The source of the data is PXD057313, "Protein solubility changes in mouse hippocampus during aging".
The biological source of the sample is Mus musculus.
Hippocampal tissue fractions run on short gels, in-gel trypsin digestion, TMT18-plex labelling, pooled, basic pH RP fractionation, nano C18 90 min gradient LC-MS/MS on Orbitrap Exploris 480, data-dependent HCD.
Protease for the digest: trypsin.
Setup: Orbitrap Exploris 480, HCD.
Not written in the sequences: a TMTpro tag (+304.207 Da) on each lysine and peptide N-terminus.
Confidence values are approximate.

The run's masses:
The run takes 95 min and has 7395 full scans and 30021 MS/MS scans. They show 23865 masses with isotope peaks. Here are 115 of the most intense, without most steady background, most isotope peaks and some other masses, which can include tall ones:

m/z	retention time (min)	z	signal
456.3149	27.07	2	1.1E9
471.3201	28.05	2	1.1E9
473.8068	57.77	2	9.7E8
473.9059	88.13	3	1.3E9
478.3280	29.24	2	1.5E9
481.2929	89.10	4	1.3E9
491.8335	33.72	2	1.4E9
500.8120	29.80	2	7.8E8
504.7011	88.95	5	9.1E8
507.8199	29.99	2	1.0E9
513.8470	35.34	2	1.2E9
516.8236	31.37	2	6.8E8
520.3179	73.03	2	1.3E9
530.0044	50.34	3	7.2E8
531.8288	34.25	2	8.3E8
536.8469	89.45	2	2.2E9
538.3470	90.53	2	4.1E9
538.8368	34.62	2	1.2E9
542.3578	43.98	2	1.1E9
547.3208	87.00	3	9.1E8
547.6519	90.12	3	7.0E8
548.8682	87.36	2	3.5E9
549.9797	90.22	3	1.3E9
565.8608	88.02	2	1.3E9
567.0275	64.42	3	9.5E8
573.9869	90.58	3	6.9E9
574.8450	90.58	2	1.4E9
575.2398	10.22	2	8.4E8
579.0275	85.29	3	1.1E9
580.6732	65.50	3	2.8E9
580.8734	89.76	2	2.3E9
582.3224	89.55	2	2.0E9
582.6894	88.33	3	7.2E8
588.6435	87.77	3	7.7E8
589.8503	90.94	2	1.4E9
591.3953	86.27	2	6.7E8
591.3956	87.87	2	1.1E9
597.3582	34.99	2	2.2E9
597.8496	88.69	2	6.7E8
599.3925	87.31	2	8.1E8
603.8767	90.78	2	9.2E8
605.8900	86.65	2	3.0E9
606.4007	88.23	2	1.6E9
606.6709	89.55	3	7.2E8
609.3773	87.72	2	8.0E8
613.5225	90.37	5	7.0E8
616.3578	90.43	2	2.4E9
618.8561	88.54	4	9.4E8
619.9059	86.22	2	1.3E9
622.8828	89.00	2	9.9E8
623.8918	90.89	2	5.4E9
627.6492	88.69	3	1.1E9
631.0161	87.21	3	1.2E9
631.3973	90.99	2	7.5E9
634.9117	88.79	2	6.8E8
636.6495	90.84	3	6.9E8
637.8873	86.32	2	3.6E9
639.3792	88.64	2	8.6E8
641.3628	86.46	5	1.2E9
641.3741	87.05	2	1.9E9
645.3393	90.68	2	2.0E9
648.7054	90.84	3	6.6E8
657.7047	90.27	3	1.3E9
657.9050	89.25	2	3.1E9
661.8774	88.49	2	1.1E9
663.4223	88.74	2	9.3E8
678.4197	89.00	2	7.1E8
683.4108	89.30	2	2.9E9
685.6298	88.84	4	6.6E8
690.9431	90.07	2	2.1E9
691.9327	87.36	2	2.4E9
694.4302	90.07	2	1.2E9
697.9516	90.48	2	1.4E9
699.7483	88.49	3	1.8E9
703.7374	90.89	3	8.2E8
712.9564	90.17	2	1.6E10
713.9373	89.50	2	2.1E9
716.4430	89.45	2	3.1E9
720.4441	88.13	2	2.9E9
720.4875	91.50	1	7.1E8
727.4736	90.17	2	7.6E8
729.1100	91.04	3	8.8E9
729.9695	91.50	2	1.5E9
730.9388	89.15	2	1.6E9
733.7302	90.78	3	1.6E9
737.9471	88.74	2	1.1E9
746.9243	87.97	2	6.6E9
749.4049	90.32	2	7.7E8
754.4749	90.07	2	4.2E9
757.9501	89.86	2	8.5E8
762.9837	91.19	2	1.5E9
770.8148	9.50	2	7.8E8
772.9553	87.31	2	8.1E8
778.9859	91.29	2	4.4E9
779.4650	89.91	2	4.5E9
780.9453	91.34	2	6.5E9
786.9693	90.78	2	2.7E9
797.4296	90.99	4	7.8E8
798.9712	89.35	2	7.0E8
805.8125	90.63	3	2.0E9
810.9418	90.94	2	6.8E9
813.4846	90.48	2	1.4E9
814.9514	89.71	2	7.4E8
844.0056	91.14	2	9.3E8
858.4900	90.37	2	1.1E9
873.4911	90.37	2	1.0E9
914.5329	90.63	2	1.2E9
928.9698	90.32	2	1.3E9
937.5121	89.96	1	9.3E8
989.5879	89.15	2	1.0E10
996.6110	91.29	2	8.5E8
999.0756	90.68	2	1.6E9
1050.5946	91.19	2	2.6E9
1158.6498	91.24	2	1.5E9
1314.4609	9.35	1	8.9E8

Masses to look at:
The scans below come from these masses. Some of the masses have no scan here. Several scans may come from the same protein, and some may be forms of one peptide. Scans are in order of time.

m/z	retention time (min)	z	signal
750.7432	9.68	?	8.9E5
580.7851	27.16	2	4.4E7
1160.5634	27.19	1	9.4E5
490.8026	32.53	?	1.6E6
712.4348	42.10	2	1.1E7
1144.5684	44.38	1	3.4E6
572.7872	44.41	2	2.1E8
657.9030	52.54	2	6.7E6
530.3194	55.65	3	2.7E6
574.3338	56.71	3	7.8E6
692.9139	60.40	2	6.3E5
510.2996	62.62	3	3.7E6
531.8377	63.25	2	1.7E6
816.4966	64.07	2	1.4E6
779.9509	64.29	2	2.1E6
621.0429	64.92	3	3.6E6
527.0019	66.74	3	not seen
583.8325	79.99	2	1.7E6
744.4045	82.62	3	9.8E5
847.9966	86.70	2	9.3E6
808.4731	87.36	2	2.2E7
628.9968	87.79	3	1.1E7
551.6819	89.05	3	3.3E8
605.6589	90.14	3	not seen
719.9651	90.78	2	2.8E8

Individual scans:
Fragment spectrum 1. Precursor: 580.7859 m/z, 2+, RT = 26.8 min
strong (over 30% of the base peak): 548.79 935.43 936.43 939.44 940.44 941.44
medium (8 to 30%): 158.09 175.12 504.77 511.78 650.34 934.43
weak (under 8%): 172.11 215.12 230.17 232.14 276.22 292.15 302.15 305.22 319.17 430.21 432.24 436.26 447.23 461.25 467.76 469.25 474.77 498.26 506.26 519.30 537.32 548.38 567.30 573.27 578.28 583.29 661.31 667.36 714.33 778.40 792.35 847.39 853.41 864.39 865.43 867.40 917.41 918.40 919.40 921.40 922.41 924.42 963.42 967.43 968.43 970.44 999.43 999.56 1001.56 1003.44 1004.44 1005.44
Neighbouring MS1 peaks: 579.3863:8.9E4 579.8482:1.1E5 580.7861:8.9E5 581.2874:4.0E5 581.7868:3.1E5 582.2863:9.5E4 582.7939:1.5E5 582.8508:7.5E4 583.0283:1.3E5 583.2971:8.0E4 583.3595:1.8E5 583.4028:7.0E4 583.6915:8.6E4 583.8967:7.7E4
Fragment assignments: 175.12 y1+, 232.14 y2+, 319.17 y3+, 447.23 y4+, 578.28 y5+, 436.26 b1+, 583.29 b2+, 714.33 b3+, 158.09 y1-NH3+, 215.12 y2-NH3+, 302.15 y3-NH3+, 430.21 y4-NH3+, 661.31 y6-CH4SO+, 519.30 b2-CH4SO+, 650.34 b3-CH4SO+, 778.40 b4-CH4SO+, 865.43 b5-CH4SO+, 968.43 b6-H2O+, 548.79 precursor-CH4SO++, 305.22 cleaved tag
Top candidate: MM[Oxidation]MQSGR
How sure: probable

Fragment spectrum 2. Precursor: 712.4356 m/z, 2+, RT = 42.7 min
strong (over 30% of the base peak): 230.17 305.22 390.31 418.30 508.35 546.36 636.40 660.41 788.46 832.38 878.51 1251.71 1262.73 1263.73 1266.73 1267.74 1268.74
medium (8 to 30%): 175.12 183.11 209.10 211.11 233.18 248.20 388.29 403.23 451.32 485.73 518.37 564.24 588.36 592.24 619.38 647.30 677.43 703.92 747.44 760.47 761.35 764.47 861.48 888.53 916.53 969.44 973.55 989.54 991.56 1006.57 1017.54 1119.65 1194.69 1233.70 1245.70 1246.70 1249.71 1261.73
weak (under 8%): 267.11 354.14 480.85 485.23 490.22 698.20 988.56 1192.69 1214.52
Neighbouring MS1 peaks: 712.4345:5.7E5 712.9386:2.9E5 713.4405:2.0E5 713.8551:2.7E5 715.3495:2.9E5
Fragment assignments: 451.32 y1+, 508.35 y2+, 636.40 y3+, 764.47 y4+, 878.51 y5+, 1006.57 y6+, 418.30 b1+, 546.36 b2+, 660.41 b3+, 788.46 b4+, 916.53 b5+, 973.55 b6+, 619.38 y3-NH3+, 747.44 y4-NH3+, 861.48 y5-NH3+, 989.54 y6-NH3+, 390.31 a1+, 518.37 a2+, 760.47 a4+, 888.53 a5+, 703.92 precursor-NH3++, 305.22 cleaved tag
Top candidate: LQNQQGK
How sure: confident

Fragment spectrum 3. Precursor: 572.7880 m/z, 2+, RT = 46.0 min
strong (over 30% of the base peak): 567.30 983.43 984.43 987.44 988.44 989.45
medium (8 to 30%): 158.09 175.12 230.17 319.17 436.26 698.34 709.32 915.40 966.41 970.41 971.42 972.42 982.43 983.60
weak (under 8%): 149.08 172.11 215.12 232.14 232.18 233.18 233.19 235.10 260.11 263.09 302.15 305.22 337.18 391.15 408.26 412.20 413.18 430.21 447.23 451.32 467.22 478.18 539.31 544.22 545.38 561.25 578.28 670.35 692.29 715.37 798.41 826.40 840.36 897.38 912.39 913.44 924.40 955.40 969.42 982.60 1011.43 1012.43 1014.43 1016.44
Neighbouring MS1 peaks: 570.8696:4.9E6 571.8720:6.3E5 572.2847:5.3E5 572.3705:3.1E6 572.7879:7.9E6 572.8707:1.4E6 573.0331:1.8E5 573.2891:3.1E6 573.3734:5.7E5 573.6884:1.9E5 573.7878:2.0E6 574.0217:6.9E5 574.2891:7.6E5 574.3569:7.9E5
Relative to scan 1, the neutral mass is about 16.00 Da lighter. The peaks in common include that scan's b1+, y1+, y2+, y3+, y4+ and y5+. Moved by the same mass: scan 1's b2+ to 567.30, b3+ to 698.34.
Fragment assignments: 175.12 y1+, 232.14 y2+, 319.17 y3+, 447.23 y4+, 578.28 y5+, 709.32 y6+, 436.26 b1+, 567.30 b2+, 698.34 b3+, 826.40 b4+, 913.44 b5+, 158.09 y1-NH3+, 215.12 y2-NH3+, 302.15 y3-NH3+, 430.21 y4-NH3+, 561.25 y5-NH3+, 692.29 y6-NH3+, 408.26 a1+, 539.31 a2+, 670.35 a3+, 798.41 a4+, 391.15 internal MMQ, 478.18 internal MMQS, 305.22 cleaved tag
Top candidate: MMMQSGR
How sure: confident

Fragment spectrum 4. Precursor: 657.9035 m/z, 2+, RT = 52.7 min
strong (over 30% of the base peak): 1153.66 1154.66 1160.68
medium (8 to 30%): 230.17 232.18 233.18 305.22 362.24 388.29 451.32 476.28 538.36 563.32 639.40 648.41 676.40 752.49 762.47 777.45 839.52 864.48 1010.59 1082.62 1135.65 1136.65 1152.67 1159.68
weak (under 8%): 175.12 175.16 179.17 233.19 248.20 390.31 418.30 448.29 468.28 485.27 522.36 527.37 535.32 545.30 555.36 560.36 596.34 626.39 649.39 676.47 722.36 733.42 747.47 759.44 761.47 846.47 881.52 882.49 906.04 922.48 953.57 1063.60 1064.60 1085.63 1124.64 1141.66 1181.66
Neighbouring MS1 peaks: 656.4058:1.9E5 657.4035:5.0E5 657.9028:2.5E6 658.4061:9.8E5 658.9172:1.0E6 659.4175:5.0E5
Fragment assignments: 451.32 y1+, 538.36 y2+, 639.40 y3+, 752.49 y4+, 839.52 y5+, 953.57 y6+, 362.24 b1+, 476.28 b2+, 563.32 b3+, 676.40 b4+, 777.45 b5+, 864.48 b6+, 468.28 y6-H2O++, 545.30 b3-H2O+, 759.44 b5-H2O+, 846.47 b6-H2O+, 448.29 a2+, 535.32 a3+, 648.41 a4+, 649.39 precursor-NH3++, 305.22 cleaved tag
Top candidate: GNSLTSK
How sure: confident

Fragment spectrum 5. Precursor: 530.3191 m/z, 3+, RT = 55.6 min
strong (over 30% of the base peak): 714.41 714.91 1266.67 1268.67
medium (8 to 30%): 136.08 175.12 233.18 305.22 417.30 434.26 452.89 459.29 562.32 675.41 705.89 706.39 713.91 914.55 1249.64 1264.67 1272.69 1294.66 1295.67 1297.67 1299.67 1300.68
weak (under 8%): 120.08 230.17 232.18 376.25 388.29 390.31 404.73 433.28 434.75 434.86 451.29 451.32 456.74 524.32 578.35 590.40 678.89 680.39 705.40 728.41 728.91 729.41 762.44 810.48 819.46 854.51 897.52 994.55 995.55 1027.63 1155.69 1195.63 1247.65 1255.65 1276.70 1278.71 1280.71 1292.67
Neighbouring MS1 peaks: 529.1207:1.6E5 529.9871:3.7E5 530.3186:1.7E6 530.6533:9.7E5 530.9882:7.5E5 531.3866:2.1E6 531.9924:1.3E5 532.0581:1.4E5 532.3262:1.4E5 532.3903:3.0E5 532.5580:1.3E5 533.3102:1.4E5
Fragment assignments: 175.12 y1+, 914.55 y5+, 1027.63 y6+, 1155.69 y7+, 578.35 y7++, 434.26 b1+, 562.32 b2+, 675.41 b3+, 762.44 b4+, 819.46 b5+, 590.40 y2-NH3+, 810.48 y4-NH3+, 897.52 y5-NH3+, 524.32 precursor-H2O+++, 136.08 Imm-Y, 305.22 cleaved tag
Top candidate: EQLSGYKR
How sure: confident

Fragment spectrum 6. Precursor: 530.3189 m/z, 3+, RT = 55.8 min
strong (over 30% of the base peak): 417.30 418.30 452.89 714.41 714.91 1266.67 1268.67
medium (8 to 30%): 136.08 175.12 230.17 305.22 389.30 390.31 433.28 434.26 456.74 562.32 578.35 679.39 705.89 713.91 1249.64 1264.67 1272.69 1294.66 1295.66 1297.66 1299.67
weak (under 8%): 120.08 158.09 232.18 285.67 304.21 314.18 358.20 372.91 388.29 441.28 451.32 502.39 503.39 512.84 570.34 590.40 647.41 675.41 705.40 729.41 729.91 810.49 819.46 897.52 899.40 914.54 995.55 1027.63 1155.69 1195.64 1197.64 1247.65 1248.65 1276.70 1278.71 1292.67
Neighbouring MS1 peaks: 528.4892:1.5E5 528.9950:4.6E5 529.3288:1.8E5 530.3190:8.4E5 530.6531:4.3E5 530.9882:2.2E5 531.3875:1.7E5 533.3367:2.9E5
Same precursor as scan 5 and at about the same time. Shared peaks include that scan's b2+, b3+, b5+, y1+, y5+, y6+, y7+ and y7++.
Fragment assignments: 175.12 y1+, 304.21 y2++, 914.54 y5+, 1027.63 y6+, 1155.69 y7+, 578.35 y7++, 434.26 b1+, 562.32 b2+, 675.41 b3+, 819.46 b5+, 158.09 y1-NH3+, 590.40 y2-NH3+, 810.49 y4-NH3+, 897.52 y5-NH3+, 647.41 a3+, 136.08 Imm-Y, 305.22 cleaved tag
Top candidate: EQLSGYKR
How sure: confident

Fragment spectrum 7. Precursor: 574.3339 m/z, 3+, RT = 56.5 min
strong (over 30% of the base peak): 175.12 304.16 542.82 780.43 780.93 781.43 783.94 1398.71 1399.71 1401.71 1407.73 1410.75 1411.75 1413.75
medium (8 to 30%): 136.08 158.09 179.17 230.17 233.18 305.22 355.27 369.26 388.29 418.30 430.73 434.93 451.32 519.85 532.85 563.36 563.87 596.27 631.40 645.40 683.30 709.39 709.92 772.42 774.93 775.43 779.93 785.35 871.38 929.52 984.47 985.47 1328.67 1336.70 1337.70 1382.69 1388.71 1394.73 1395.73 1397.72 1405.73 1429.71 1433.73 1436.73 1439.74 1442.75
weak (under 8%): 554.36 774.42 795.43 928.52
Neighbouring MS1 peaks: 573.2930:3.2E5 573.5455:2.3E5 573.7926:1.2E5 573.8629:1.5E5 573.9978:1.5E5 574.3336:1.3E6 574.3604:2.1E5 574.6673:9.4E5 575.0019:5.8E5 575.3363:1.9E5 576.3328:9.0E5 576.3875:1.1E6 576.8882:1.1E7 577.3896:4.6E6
Fragment assignments: 175.12 y1+, 304.16 y2+, 596.27 y4+, 683.30 y5+, 871.38 y7+, 984.47 y8+, 369.26 b1++, 519.85 b4++, 563.36 b5++, 158.09 y1-NH3+, 554.36 b5-H2O++, 136.08 Imm-Y, 305.22 cleaved tag, 563.87 b5++ iso1
Top candidate: KISTSYEER
How sure: confident

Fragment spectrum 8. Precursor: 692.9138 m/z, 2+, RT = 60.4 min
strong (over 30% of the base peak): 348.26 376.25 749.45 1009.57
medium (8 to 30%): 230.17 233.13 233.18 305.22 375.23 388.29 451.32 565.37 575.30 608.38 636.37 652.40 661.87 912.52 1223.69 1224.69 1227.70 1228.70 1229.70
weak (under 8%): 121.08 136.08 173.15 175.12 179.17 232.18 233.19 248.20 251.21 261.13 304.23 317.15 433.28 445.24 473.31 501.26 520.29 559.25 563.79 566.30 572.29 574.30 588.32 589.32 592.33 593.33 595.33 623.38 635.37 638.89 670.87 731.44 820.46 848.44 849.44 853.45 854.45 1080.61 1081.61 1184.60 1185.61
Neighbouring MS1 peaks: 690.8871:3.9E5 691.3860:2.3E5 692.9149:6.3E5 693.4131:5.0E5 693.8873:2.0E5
Fragment assignments: 451.32 y1+, 565.37 y2+, 652.40 y3+, 749.45 y4+, 375.23 y4++, 912.52 y5+, 1009.57 y6+, 376.25 b1+, 473.31 b2+, 636.37 b3+, 820.46 b5+, 635.37 y3-NH3+, 731.44 y4-H2O+, 348.26 a1+, 608.38 a3+, 233.13 internal PY-CO, 261.13 internal PY, 559.25 internal PYPSN, 136.08 Imm-Y, 305.22 cleaved tag
Top candidate: APYPSNK
How sure: confident

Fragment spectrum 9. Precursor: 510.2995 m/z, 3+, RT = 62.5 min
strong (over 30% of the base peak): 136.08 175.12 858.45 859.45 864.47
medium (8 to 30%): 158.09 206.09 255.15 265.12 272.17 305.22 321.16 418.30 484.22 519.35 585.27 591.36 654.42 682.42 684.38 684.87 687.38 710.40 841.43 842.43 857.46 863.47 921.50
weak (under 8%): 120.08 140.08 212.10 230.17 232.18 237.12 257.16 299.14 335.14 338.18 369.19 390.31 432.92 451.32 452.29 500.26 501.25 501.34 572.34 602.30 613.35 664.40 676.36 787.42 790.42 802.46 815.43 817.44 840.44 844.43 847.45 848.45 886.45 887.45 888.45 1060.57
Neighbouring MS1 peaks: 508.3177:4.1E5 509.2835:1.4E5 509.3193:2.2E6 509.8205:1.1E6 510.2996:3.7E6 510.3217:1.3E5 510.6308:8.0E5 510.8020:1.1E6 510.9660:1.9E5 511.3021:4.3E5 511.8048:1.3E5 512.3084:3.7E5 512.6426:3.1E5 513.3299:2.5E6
Fragment assignments: 175.12 y1+, 272.17 y2+, 500.26 y4+, 613.35 y5+, 710.40 y6+, 921.50 y8+, 452.29 b1+, 572.34 b7++, 158.09 y1-NH3+, 255.15 y2-NH3+, 369.19 y3-NH3+, 1060.57 y9-NH3+, 591.36 b2-NH3+, 802.46 b4-NH3+, 120.08 Imm-F, 305.22 cleaved tag
Top candidate: FRPNPLNNPR
How sure: confident

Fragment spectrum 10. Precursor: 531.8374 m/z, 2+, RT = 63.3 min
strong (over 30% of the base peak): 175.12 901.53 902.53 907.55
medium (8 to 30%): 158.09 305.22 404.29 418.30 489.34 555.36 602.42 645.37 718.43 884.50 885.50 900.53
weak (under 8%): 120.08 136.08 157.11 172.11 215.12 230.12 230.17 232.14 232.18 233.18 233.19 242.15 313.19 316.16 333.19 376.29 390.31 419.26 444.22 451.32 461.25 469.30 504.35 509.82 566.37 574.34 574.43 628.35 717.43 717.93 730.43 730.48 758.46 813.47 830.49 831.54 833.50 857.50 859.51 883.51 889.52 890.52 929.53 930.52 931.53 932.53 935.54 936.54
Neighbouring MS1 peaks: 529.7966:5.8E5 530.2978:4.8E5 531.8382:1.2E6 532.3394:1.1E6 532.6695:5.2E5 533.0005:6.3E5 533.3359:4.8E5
Fragment assignments: 175.12 y1+, 232.14 y2+, 333.19 y3+, 461.25 y4+, 574.34 y5+, 645.37 y6+, 418.30 b1+, 489.34 b2+, 602.42 b3+, 730.48 b4+, 831.54 b5+, 157.11 y1-H2O+, 158.09 y1-NH3+, 215.12 y2-NH3+, 316.16 y3-NH3+, 444.22 y4-NH3+, 628.35 y6-NH3+, 390.31 a1+, 574.43 a3+, 313.19 internal ALQ, 305.22 cleaved tag
Top candidate: LALQTGR
How sure: confident

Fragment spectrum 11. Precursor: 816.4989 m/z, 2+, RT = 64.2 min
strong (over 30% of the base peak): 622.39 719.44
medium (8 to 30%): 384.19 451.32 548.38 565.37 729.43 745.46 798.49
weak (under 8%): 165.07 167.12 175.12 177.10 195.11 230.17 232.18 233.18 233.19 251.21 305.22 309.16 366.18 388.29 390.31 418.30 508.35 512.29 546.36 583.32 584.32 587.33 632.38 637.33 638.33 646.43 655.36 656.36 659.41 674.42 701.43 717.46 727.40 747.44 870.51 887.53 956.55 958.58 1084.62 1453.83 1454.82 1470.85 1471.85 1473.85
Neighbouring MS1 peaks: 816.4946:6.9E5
Fragment assignments: 451.32 y1+, 548.38 y2+, 887.53 y5+, 958.58 y6+, 418.30 b1+, 546.36 b2+, 674.42 b3+, 745.46 b4+, 956.55 b6+, 1084.62 b7+, 659.41 y3-NH3+, 870.51 y5-NH3+, 390.31 a1+, 646.43 a3+, 717.46 a4+, 305.22 cleaved tag
Top candidate: LQQAPNQPK
How sure: confident

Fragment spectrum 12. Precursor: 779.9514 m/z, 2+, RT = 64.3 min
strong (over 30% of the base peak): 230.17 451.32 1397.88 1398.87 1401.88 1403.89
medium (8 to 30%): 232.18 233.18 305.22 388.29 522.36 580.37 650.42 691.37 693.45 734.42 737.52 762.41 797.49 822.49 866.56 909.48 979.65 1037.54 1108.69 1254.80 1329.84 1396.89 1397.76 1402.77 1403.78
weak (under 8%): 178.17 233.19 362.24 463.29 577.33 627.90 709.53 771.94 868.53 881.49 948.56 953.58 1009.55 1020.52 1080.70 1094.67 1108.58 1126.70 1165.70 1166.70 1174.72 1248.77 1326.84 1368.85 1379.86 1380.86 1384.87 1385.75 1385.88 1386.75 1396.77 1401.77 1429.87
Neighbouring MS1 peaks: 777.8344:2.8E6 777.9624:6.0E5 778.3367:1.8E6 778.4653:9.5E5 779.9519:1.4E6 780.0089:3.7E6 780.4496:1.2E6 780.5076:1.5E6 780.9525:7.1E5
Fragment assignments: 451.32 y1+, 522.36 y2+, 650.42 y3+, 797.49 y4+, 868.53 y5+, 362.24 b1+, 463.29 b2+, 577.33 b3+, 691.37 b4+, 762.41 b5+, 909.48 b6+, 1037.54 b7+, 1108.58 b8+, 1020.52 b7-NH3+, 734.42 a5+, 881.49 a6+, 1009.55 a7+, 305.22 cleaved tag
Top candidate: GTNNAFQAK
How sure: confident

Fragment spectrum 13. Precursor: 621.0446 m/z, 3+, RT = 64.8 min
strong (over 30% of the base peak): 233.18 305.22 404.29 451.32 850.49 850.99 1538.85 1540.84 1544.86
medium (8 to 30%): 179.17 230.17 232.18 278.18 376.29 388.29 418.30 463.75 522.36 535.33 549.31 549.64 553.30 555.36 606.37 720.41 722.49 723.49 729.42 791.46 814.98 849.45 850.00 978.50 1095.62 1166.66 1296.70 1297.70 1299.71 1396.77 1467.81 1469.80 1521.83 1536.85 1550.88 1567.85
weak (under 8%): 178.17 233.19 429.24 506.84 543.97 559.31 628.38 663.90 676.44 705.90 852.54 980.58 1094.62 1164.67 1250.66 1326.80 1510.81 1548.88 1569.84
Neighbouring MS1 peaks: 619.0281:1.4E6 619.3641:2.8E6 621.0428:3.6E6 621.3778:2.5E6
Fragment assignments: 451.32 y1+, 506.84 y3++, 628.38 y5++, 1326.80 y6+, 663.90 y6++, 729.42 y7++, 404.29 b1+, 535.33 b2+, 606.37 b3+, 720.41 b4+, 849.45 b5+, 978.50 b6+, 705.90 b7++, 376.29 a1+, 305.22 cleaved tag
Top candidate: VMANEEKK
How sure: confident

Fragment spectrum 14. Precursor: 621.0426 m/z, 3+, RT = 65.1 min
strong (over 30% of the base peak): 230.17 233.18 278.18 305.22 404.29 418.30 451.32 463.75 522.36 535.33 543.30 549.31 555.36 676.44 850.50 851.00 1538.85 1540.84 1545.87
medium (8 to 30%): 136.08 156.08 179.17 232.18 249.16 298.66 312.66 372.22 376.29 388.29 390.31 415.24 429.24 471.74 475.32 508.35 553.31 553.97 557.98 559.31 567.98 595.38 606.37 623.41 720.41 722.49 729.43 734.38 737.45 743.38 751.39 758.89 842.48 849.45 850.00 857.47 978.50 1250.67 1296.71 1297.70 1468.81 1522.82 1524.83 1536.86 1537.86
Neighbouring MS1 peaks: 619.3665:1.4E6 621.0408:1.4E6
Same precursor as scan 13 and at about the same time. The peaks in common include that scan's b1+, b2+, b3+, b4+, b5+, b6+, y1+ and y7++.
Fragment assignments: 451.32 y1+, 729.43 y7++, 404.29 b1+, 535.33 b2+, 606.37 b3+, 720.41 b4+, 849.45 b5+, 978.50 b6+, 376.29 a1+, 305.22 cleaved tag
Top candidate: VMANEEKK
How sure: confident

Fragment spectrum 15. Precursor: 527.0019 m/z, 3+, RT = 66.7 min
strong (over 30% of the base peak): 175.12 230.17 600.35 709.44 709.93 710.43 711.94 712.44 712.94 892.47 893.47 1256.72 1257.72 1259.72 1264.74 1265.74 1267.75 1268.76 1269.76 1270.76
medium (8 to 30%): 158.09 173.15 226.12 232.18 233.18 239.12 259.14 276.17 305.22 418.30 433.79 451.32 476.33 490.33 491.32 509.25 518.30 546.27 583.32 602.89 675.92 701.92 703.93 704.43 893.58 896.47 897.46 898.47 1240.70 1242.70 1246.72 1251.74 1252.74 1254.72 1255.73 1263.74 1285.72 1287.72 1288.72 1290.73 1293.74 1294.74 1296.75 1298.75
Fragment assignments: 175.12 y1+, 276.17 y2+, 600.35 y5+, 433.79 b2++, 490.33 b3++, 602.89 b5++, 158.09 y1-NH3+, 259.14 y2-NH3+, 583.32 y5-NH3+, 305.22 cleaved tag
Top candidate: EKLPQVTR
How sure: probable

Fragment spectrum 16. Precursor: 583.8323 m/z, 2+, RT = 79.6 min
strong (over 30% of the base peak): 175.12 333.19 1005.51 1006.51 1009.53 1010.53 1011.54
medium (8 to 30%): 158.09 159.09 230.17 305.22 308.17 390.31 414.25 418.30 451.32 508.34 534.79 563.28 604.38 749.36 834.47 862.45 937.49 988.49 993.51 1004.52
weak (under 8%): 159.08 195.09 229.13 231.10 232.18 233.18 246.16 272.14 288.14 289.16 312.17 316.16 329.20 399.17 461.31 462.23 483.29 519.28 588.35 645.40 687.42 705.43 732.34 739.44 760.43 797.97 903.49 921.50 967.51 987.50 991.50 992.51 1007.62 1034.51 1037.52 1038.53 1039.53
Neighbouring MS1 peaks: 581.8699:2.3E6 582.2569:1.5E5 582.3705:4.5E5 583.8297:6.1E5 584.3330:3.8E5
Fragment assignments: 175.12 y1+, 246.16 y2+, 333.19 y3+, 462.23 y4+, 563.28 y5+, 749.36 y6+, 418.30 b1+, 604.38 b2+, 705.43 b3+, 834.47 b4+, 921.50 b5+, 158.09 y1-NH3+, 229.13 y2-NH3+, 316.16 y3-NH3+, 732.34 y6-NH3+, 687.42 b3-H2O+, 903.49 b5-H2O+, 390.31 a1+, 159.09 Imm-W, 305.22 cleaved tag
Top candidate: LWTESAR
How sure: confident

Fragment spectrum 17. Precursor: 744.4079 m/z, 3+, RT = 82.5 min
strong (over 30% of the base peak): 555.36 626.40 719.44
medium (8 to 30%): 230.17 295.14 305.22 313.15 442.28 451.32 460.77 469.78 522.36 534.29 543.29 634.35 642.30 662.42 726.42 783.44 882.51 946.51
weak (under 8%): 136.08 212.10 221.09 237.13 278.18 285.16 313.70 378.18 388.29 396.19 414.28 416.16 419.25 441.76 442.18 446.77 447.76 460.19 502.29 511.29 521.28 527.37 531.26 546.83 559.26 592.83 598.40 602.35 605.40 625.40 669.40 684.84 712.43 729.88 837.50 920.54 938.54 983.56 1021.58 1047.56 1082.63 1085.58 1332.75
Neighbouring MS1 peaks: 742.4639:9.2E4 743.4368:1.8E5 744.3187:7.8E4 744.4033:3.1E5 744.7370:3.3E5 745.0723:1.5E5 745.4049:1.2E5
Fragment assignments: 451.32 y1+, 522.36 y2+, 669.40 y3+, 726.42 y4+, 783.44 y5+, 946.51 y6+, 1047.56 y7+, 442.28 b1+, 555.36 b2+, 278.18 b2++, 626.40 b3+, 313.70 b3++, 837.50 b6+, 419.25 b6++, 938.54 b7+, 469.78 b7++, 1085.58 b8+, 543.29 b8++, 592.83 b9++, 605.40 y3-CH4SO+, 662.42 y4-CH4SO+, 719.44 y5-CH4SO+, 882.51 y6-CH4SO+, 983.56 y7-CH4SO+, 1082.63 y8-CH4SO+, 920.54 b7-H2O+, 460.77 b7-H2O++, 1021.58 b8-CH4SO+, 534.29 b8-H2O++, 634.35 b10-H2O++, 414.28 a1+, 527.37 a2+, 598.40 a3+, 212.10 internal PGG, 221.09 internal YG, 313.15 internal PGGT, 460.19 internal PGGTM[Oxidation], 559.26 internal PGGTM[Oxidation]V, 136.08 Imm-Y, 305.22 cleaved tag
Top candidate: HLAPGGTM[Oxidation]VTYGGM[Oxidation]AK
How sure: confident

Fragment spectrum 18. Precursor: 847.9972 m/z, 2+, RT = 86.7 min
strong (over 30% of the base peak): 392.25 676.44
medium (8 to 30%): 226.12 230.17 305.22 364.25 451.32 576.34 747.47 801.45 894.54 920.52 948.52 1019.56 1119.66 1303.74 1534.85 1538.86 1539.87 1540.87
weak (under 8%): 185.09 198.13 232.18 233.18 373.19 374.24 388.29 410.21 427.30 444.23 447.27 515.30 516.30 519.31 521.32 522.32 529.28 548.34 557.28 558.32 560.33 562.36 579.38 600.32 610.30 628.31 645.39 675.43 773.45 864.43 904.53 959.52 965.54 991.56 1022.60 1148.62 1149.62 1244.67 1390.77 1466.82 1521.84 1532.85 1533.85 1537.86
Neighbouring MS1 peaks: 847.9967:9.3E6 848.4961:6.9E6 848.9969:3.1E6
Fragment assignments: 451.32 y1+, 579.38 y2+, 676.44 y3+, 747.47 y4+, 894.54 y5+, 1022.60 y6+, 1119.66 y7+, 560.33 y7++, 1303.74 y9+, 392.25 b1+, 576.34 b3+, 801.45 b5+, 948.52 b6+, 1019.56 b7+, 1244.67 b9+, 562.36 y2-NH3+, 558.32 b3-H2O+, 364.25 a1+, 548.34 a3+, 773.45 a5+, 920.52 a6+, 991.56 a7+, 185.09 internal PS, 198.13 internal PQ-CO, 226.12 internal PQ, 373.19 internal PQF, 410.21 internal PSPQ, 444.23 internal PQFA, 557.28 internal PSPQF, 628.31 internal PSPQFA, 305.22 cleaved tag
Top candidate: SPSPQFAPQK
How sure: confident

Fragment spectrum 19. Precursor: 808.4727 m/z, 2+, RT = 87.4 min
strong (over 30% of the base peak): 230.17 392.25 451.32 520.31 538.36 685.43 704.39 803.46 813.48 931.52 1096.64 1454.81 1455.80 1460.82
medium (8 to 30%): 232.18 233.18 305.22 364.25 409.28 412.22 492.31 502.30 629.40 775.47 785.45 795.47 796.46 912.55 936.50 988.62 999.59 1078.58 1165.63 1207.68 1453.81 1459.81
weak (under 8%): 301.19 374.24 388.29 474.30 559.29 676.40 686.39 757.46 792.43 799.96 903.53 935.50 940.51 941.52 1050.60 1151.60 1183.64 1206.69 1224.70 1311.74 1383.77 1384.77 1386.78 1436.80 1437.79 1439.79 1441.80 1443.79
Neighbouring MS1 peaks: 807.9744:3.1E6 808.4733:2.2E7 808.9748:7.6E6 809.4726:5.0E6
Fragment assignments: 451.32 y1+, 538.36 y2+, 685.43 y3+, 813.48 y4+, 912.55 y5+, 999.59 y6+, 1096.64 y7+, 1224.70 y8+, 392.25 b1+, 520.31 b2+, 704.39 b4+, 803.46 b5+, 931.52 b6+, 1078.58 b7+, 1165.63 b8+, 795.47 y4-H2O+, 796.46 y4-NH3+, 1206.69 y8-H2O+, 1207.68 y8-NH3+, 502.30 b2-H2O+, 686.39 b4-H2O+, 785.45 b5-H2O+, 364.25 a1+, 492.31 a2+, 676.40 a4+, 775.47 a5+, 903.53 a6+, 1050.60 a7+, 799.96 precursor-NH3++, 412.22 internal QPSV, 559.29 internal PSVQF, 305.22 cleaved tag
Top candidate: SQPSVQFSK
How sure: confident

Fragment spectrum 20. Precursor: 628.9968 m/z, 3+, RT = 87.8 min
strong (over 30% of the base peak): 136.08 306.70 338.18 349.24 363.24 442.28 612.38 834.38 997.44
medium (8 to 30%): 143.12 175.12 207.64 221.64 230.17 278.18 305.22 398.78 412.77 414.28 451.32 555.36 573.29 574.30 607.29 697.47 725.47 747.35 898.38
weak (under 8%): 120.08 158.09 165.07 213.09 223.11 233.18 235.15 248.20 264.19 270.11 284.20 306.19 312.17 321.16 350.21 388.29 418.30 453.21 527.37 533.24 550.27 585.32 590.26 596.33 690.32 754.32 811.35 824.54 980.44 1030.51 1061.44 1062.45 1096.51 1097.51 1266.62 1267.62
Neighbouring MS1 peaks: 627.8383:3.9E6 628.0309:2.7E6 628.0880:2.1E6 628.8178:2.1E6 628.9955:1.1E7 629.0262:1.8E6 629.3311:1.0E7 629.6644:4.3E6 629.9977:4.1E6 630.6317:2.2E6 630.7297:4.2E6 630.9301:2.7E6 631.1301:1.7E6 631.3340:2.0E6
Fragment assignments: 175.12 y1+, 338.18 y2+, 453.21 y3+, 550.27 y4+, 607.29 y5+, 754.32 y6+, 811.35 y7+, 898.38 y8+, 1061.44 y9+, 442.28 b1+, 221.64 b1++, 555.36 b2+, 278.18 b2++, 612.38 b3+, 306.70 b3++, 725.47 b4+, 363.24 b4++, 824.54 b5+, 412.77 b5++, 158.09 y1-NH3+, 321.16 y2-NH3+, 533.24 y4-NH3+, 590.26 y5-NH3+, 690.32 y6-CH4SO+, 747.35 y7-CH4SO+, 834.38 y8-CH4SO+, 997.44 y9-CH4SO+, 1096.51 y10-CH4SO+, 1266.62 y12-CH4SO+, 414.28 a1+, 527.37 a2+, 697.47 a4+, 213.09 internal PD, 270.11 internal GPD, 284.20 internal IGL, 136.08 Imm-Y, 305.22 cleaved tag, 1062.45 y9+ iso1, 1267.62 y12-CH4SO+ iso1
Top candidate: HIGLVYSGM[Oxidation]GPDYR
How sure: confident

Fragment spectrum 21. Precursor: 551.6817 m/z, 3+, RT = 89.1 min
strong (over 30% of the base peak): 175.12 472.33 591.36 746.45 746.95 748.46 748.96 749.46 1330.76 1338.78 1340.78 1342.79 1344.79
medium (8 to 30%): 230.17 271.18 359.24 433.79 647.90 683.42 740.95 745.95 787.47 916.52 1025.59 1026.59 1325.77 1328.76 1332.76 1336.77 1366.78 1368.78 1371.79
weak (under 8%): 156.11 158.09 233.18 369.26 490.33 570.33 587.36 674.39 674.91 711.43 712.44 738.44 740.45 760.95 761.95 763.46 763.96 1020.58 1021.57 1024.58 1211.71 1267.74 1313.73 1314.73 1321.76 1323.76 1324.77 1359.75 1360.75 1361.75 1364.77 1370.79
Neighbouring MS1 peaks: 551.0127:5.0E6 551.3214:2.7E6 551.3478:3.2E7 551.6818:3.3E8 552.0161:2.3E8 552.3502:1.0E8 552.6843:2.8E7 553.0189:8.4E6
Fragment assignments: 175.12 y1+, 359.24 y3+, 472.33 y4+, 587.36 y5+, 674.39 y6+, 787.47 y7+, 916.52 y8+, 369.26 b1++, 433.79 b2++, 490.33 b3++, 591.36 b5++, 647.90 b6++, 683.42 b7++, 158.09 y1-NH3+, 271.18 y2-NH3+, 570.33 y5-NH3+
Top candidate: KELSDIALR
How sure: confident

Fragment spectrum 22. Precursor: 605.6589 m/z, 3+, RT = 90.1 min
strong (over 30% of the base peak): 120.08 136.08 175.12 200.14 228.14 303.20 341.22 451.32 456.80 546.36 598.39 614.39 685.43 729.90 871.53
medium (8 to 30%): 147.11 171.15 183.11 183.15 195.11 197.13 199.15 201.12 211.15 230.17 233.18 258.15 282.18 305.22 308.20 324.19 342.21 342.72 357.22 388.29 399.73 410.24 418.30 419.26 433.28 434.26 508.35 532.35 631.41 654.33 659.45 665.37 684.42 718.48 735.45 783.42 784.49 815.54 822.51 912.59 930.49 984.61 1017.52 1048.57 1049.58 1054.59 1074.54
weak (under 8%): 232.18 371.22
Fragment assignments: 175.12 y1+, 783.42 y7+, 930.49 y8+, 1017.52 y9+, 1074.54 y10+, 434.26 b1+, 371.22 b4++, 399.73 b5++, 120.08 Imm-F, 136.08 Imm-Y, 305.22 cleaved tag
Top candidate: EIGHGSFGAVYFAR
How sure: probable

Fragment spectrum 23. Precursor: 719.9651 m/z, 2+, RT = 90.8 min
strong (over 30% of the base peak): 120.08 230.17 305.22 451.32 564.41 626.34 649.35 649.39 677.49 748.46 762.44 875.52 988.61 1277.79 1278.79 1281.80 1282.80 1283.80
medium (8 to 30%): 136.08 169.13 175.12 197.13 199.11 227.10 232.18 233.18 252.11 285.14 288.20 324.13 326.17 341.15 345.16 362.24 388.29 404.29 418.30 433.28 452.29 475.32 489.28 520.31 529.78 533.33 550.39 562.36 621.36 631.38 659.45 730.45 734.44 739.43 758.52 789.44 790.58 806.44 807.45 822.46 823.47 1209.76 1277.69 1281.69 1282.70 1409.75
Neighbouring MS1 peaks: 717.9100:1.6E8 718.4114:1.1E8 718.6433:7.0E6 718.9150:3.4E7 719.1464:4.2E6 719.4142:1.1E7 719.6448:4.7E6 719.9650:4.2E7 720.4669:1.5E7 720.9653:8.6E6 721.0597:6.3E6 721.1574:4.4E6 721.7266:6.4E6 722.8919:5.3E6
Fragment assignments: 451.32 y1+, 564.41 y2+, 677.49 y3+, 790.58 y4+, 362.24 b1+, 433.28 b2+, 520.31 b3+, 649.35 b4+, 762.44 b5+, 875.52 b6+, 988.61 b7+, 621.36 a4+, 734.44 a5+, 305.22 cleaved tag
Top candidate: GASEIILK
How sure: likely
Alternatives: GASEILLK, unlikely

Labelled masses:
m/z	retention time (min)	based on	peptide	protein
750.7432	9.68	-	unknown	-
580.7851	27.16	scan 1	MM[Oxidation]MQSGR	Slc25a4 (or a close relative)
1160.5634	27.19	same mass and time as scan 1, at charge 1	MM[Oxidation]MQSGR	Slc25a4 (or a close relative)
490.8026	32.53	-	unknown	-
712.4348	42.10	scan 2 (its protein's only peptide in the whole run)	LQNQQGK	Slc25a18 (rests on one peptide)
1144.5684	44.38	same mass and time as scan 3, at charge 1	MMMQSGR	Slc25a4 (or a close relative)
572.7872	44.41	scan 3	MMMQSGR	Slc25a4 (or a close relative)
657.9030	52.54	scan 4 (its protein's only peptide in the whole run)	GNSLTSK	Rasa3 (rests on one peptide)
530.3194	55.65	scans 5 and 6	EQLSGYKR	a variant or close relative of Taok1
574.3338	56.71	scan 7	KISTSYEER	Wdr7
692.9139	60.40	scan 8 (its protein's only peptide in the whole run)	APYPSNK	Vill (rests on one peptide)
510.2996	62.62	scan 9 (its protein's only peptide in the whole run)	FRPNPLNNPR	Sugp1 (rests on one peptide)
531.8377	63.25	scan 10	LALQTGR	a variant or close relative of Taok1
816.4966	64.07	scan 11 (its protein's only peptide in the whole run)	LQQAPNQPK	Emsy (rests on one peptide)
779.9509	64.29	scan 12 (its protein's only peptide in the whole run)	GTNNAFQAK	Pde11a (rests on one peptide)
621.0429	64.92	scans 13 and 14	VMANEEKK	Taok1
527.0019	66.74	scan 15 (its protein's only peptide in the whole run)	EKLPQVTR	Actl6a (rests on one peptide)
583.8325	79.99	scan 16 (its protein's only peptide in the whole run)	LWTESAR	Rdh13 (rests on one peptide)
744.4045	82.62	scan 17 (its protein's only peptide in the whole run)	HLAPGGTM[Oxidation]VTYGGM[Oxidation]AK	Mecr (rests on one peptide)
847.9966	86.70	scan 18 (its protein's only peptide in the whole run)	SPSPQFAPQK	Shroom2 (rests on one peptide)
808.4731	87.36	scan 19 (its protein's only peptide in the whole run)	SQPSVQFSK	Fam171b (rests on one peptide)
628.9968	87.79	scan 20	HIGLVYSGM[Oxidation]GPDYR	Psma2
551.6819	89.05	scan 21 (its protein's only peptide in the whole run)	KELSDIALR	Aldoc (rests on one peptide)
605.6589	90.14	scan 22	EIGHGSFGAVYFAR	Taok1 (or a close relative)
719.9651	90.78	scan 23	GASEIILK (I or L uncertain)	Atp2b1

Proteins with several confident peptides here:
- Scans 5, 6, 10, 13, 14 and 22: 4 peptides of Serine/threonine-protein kinase TAO1 (Taok1, Q5F2E8) or of its close relatives.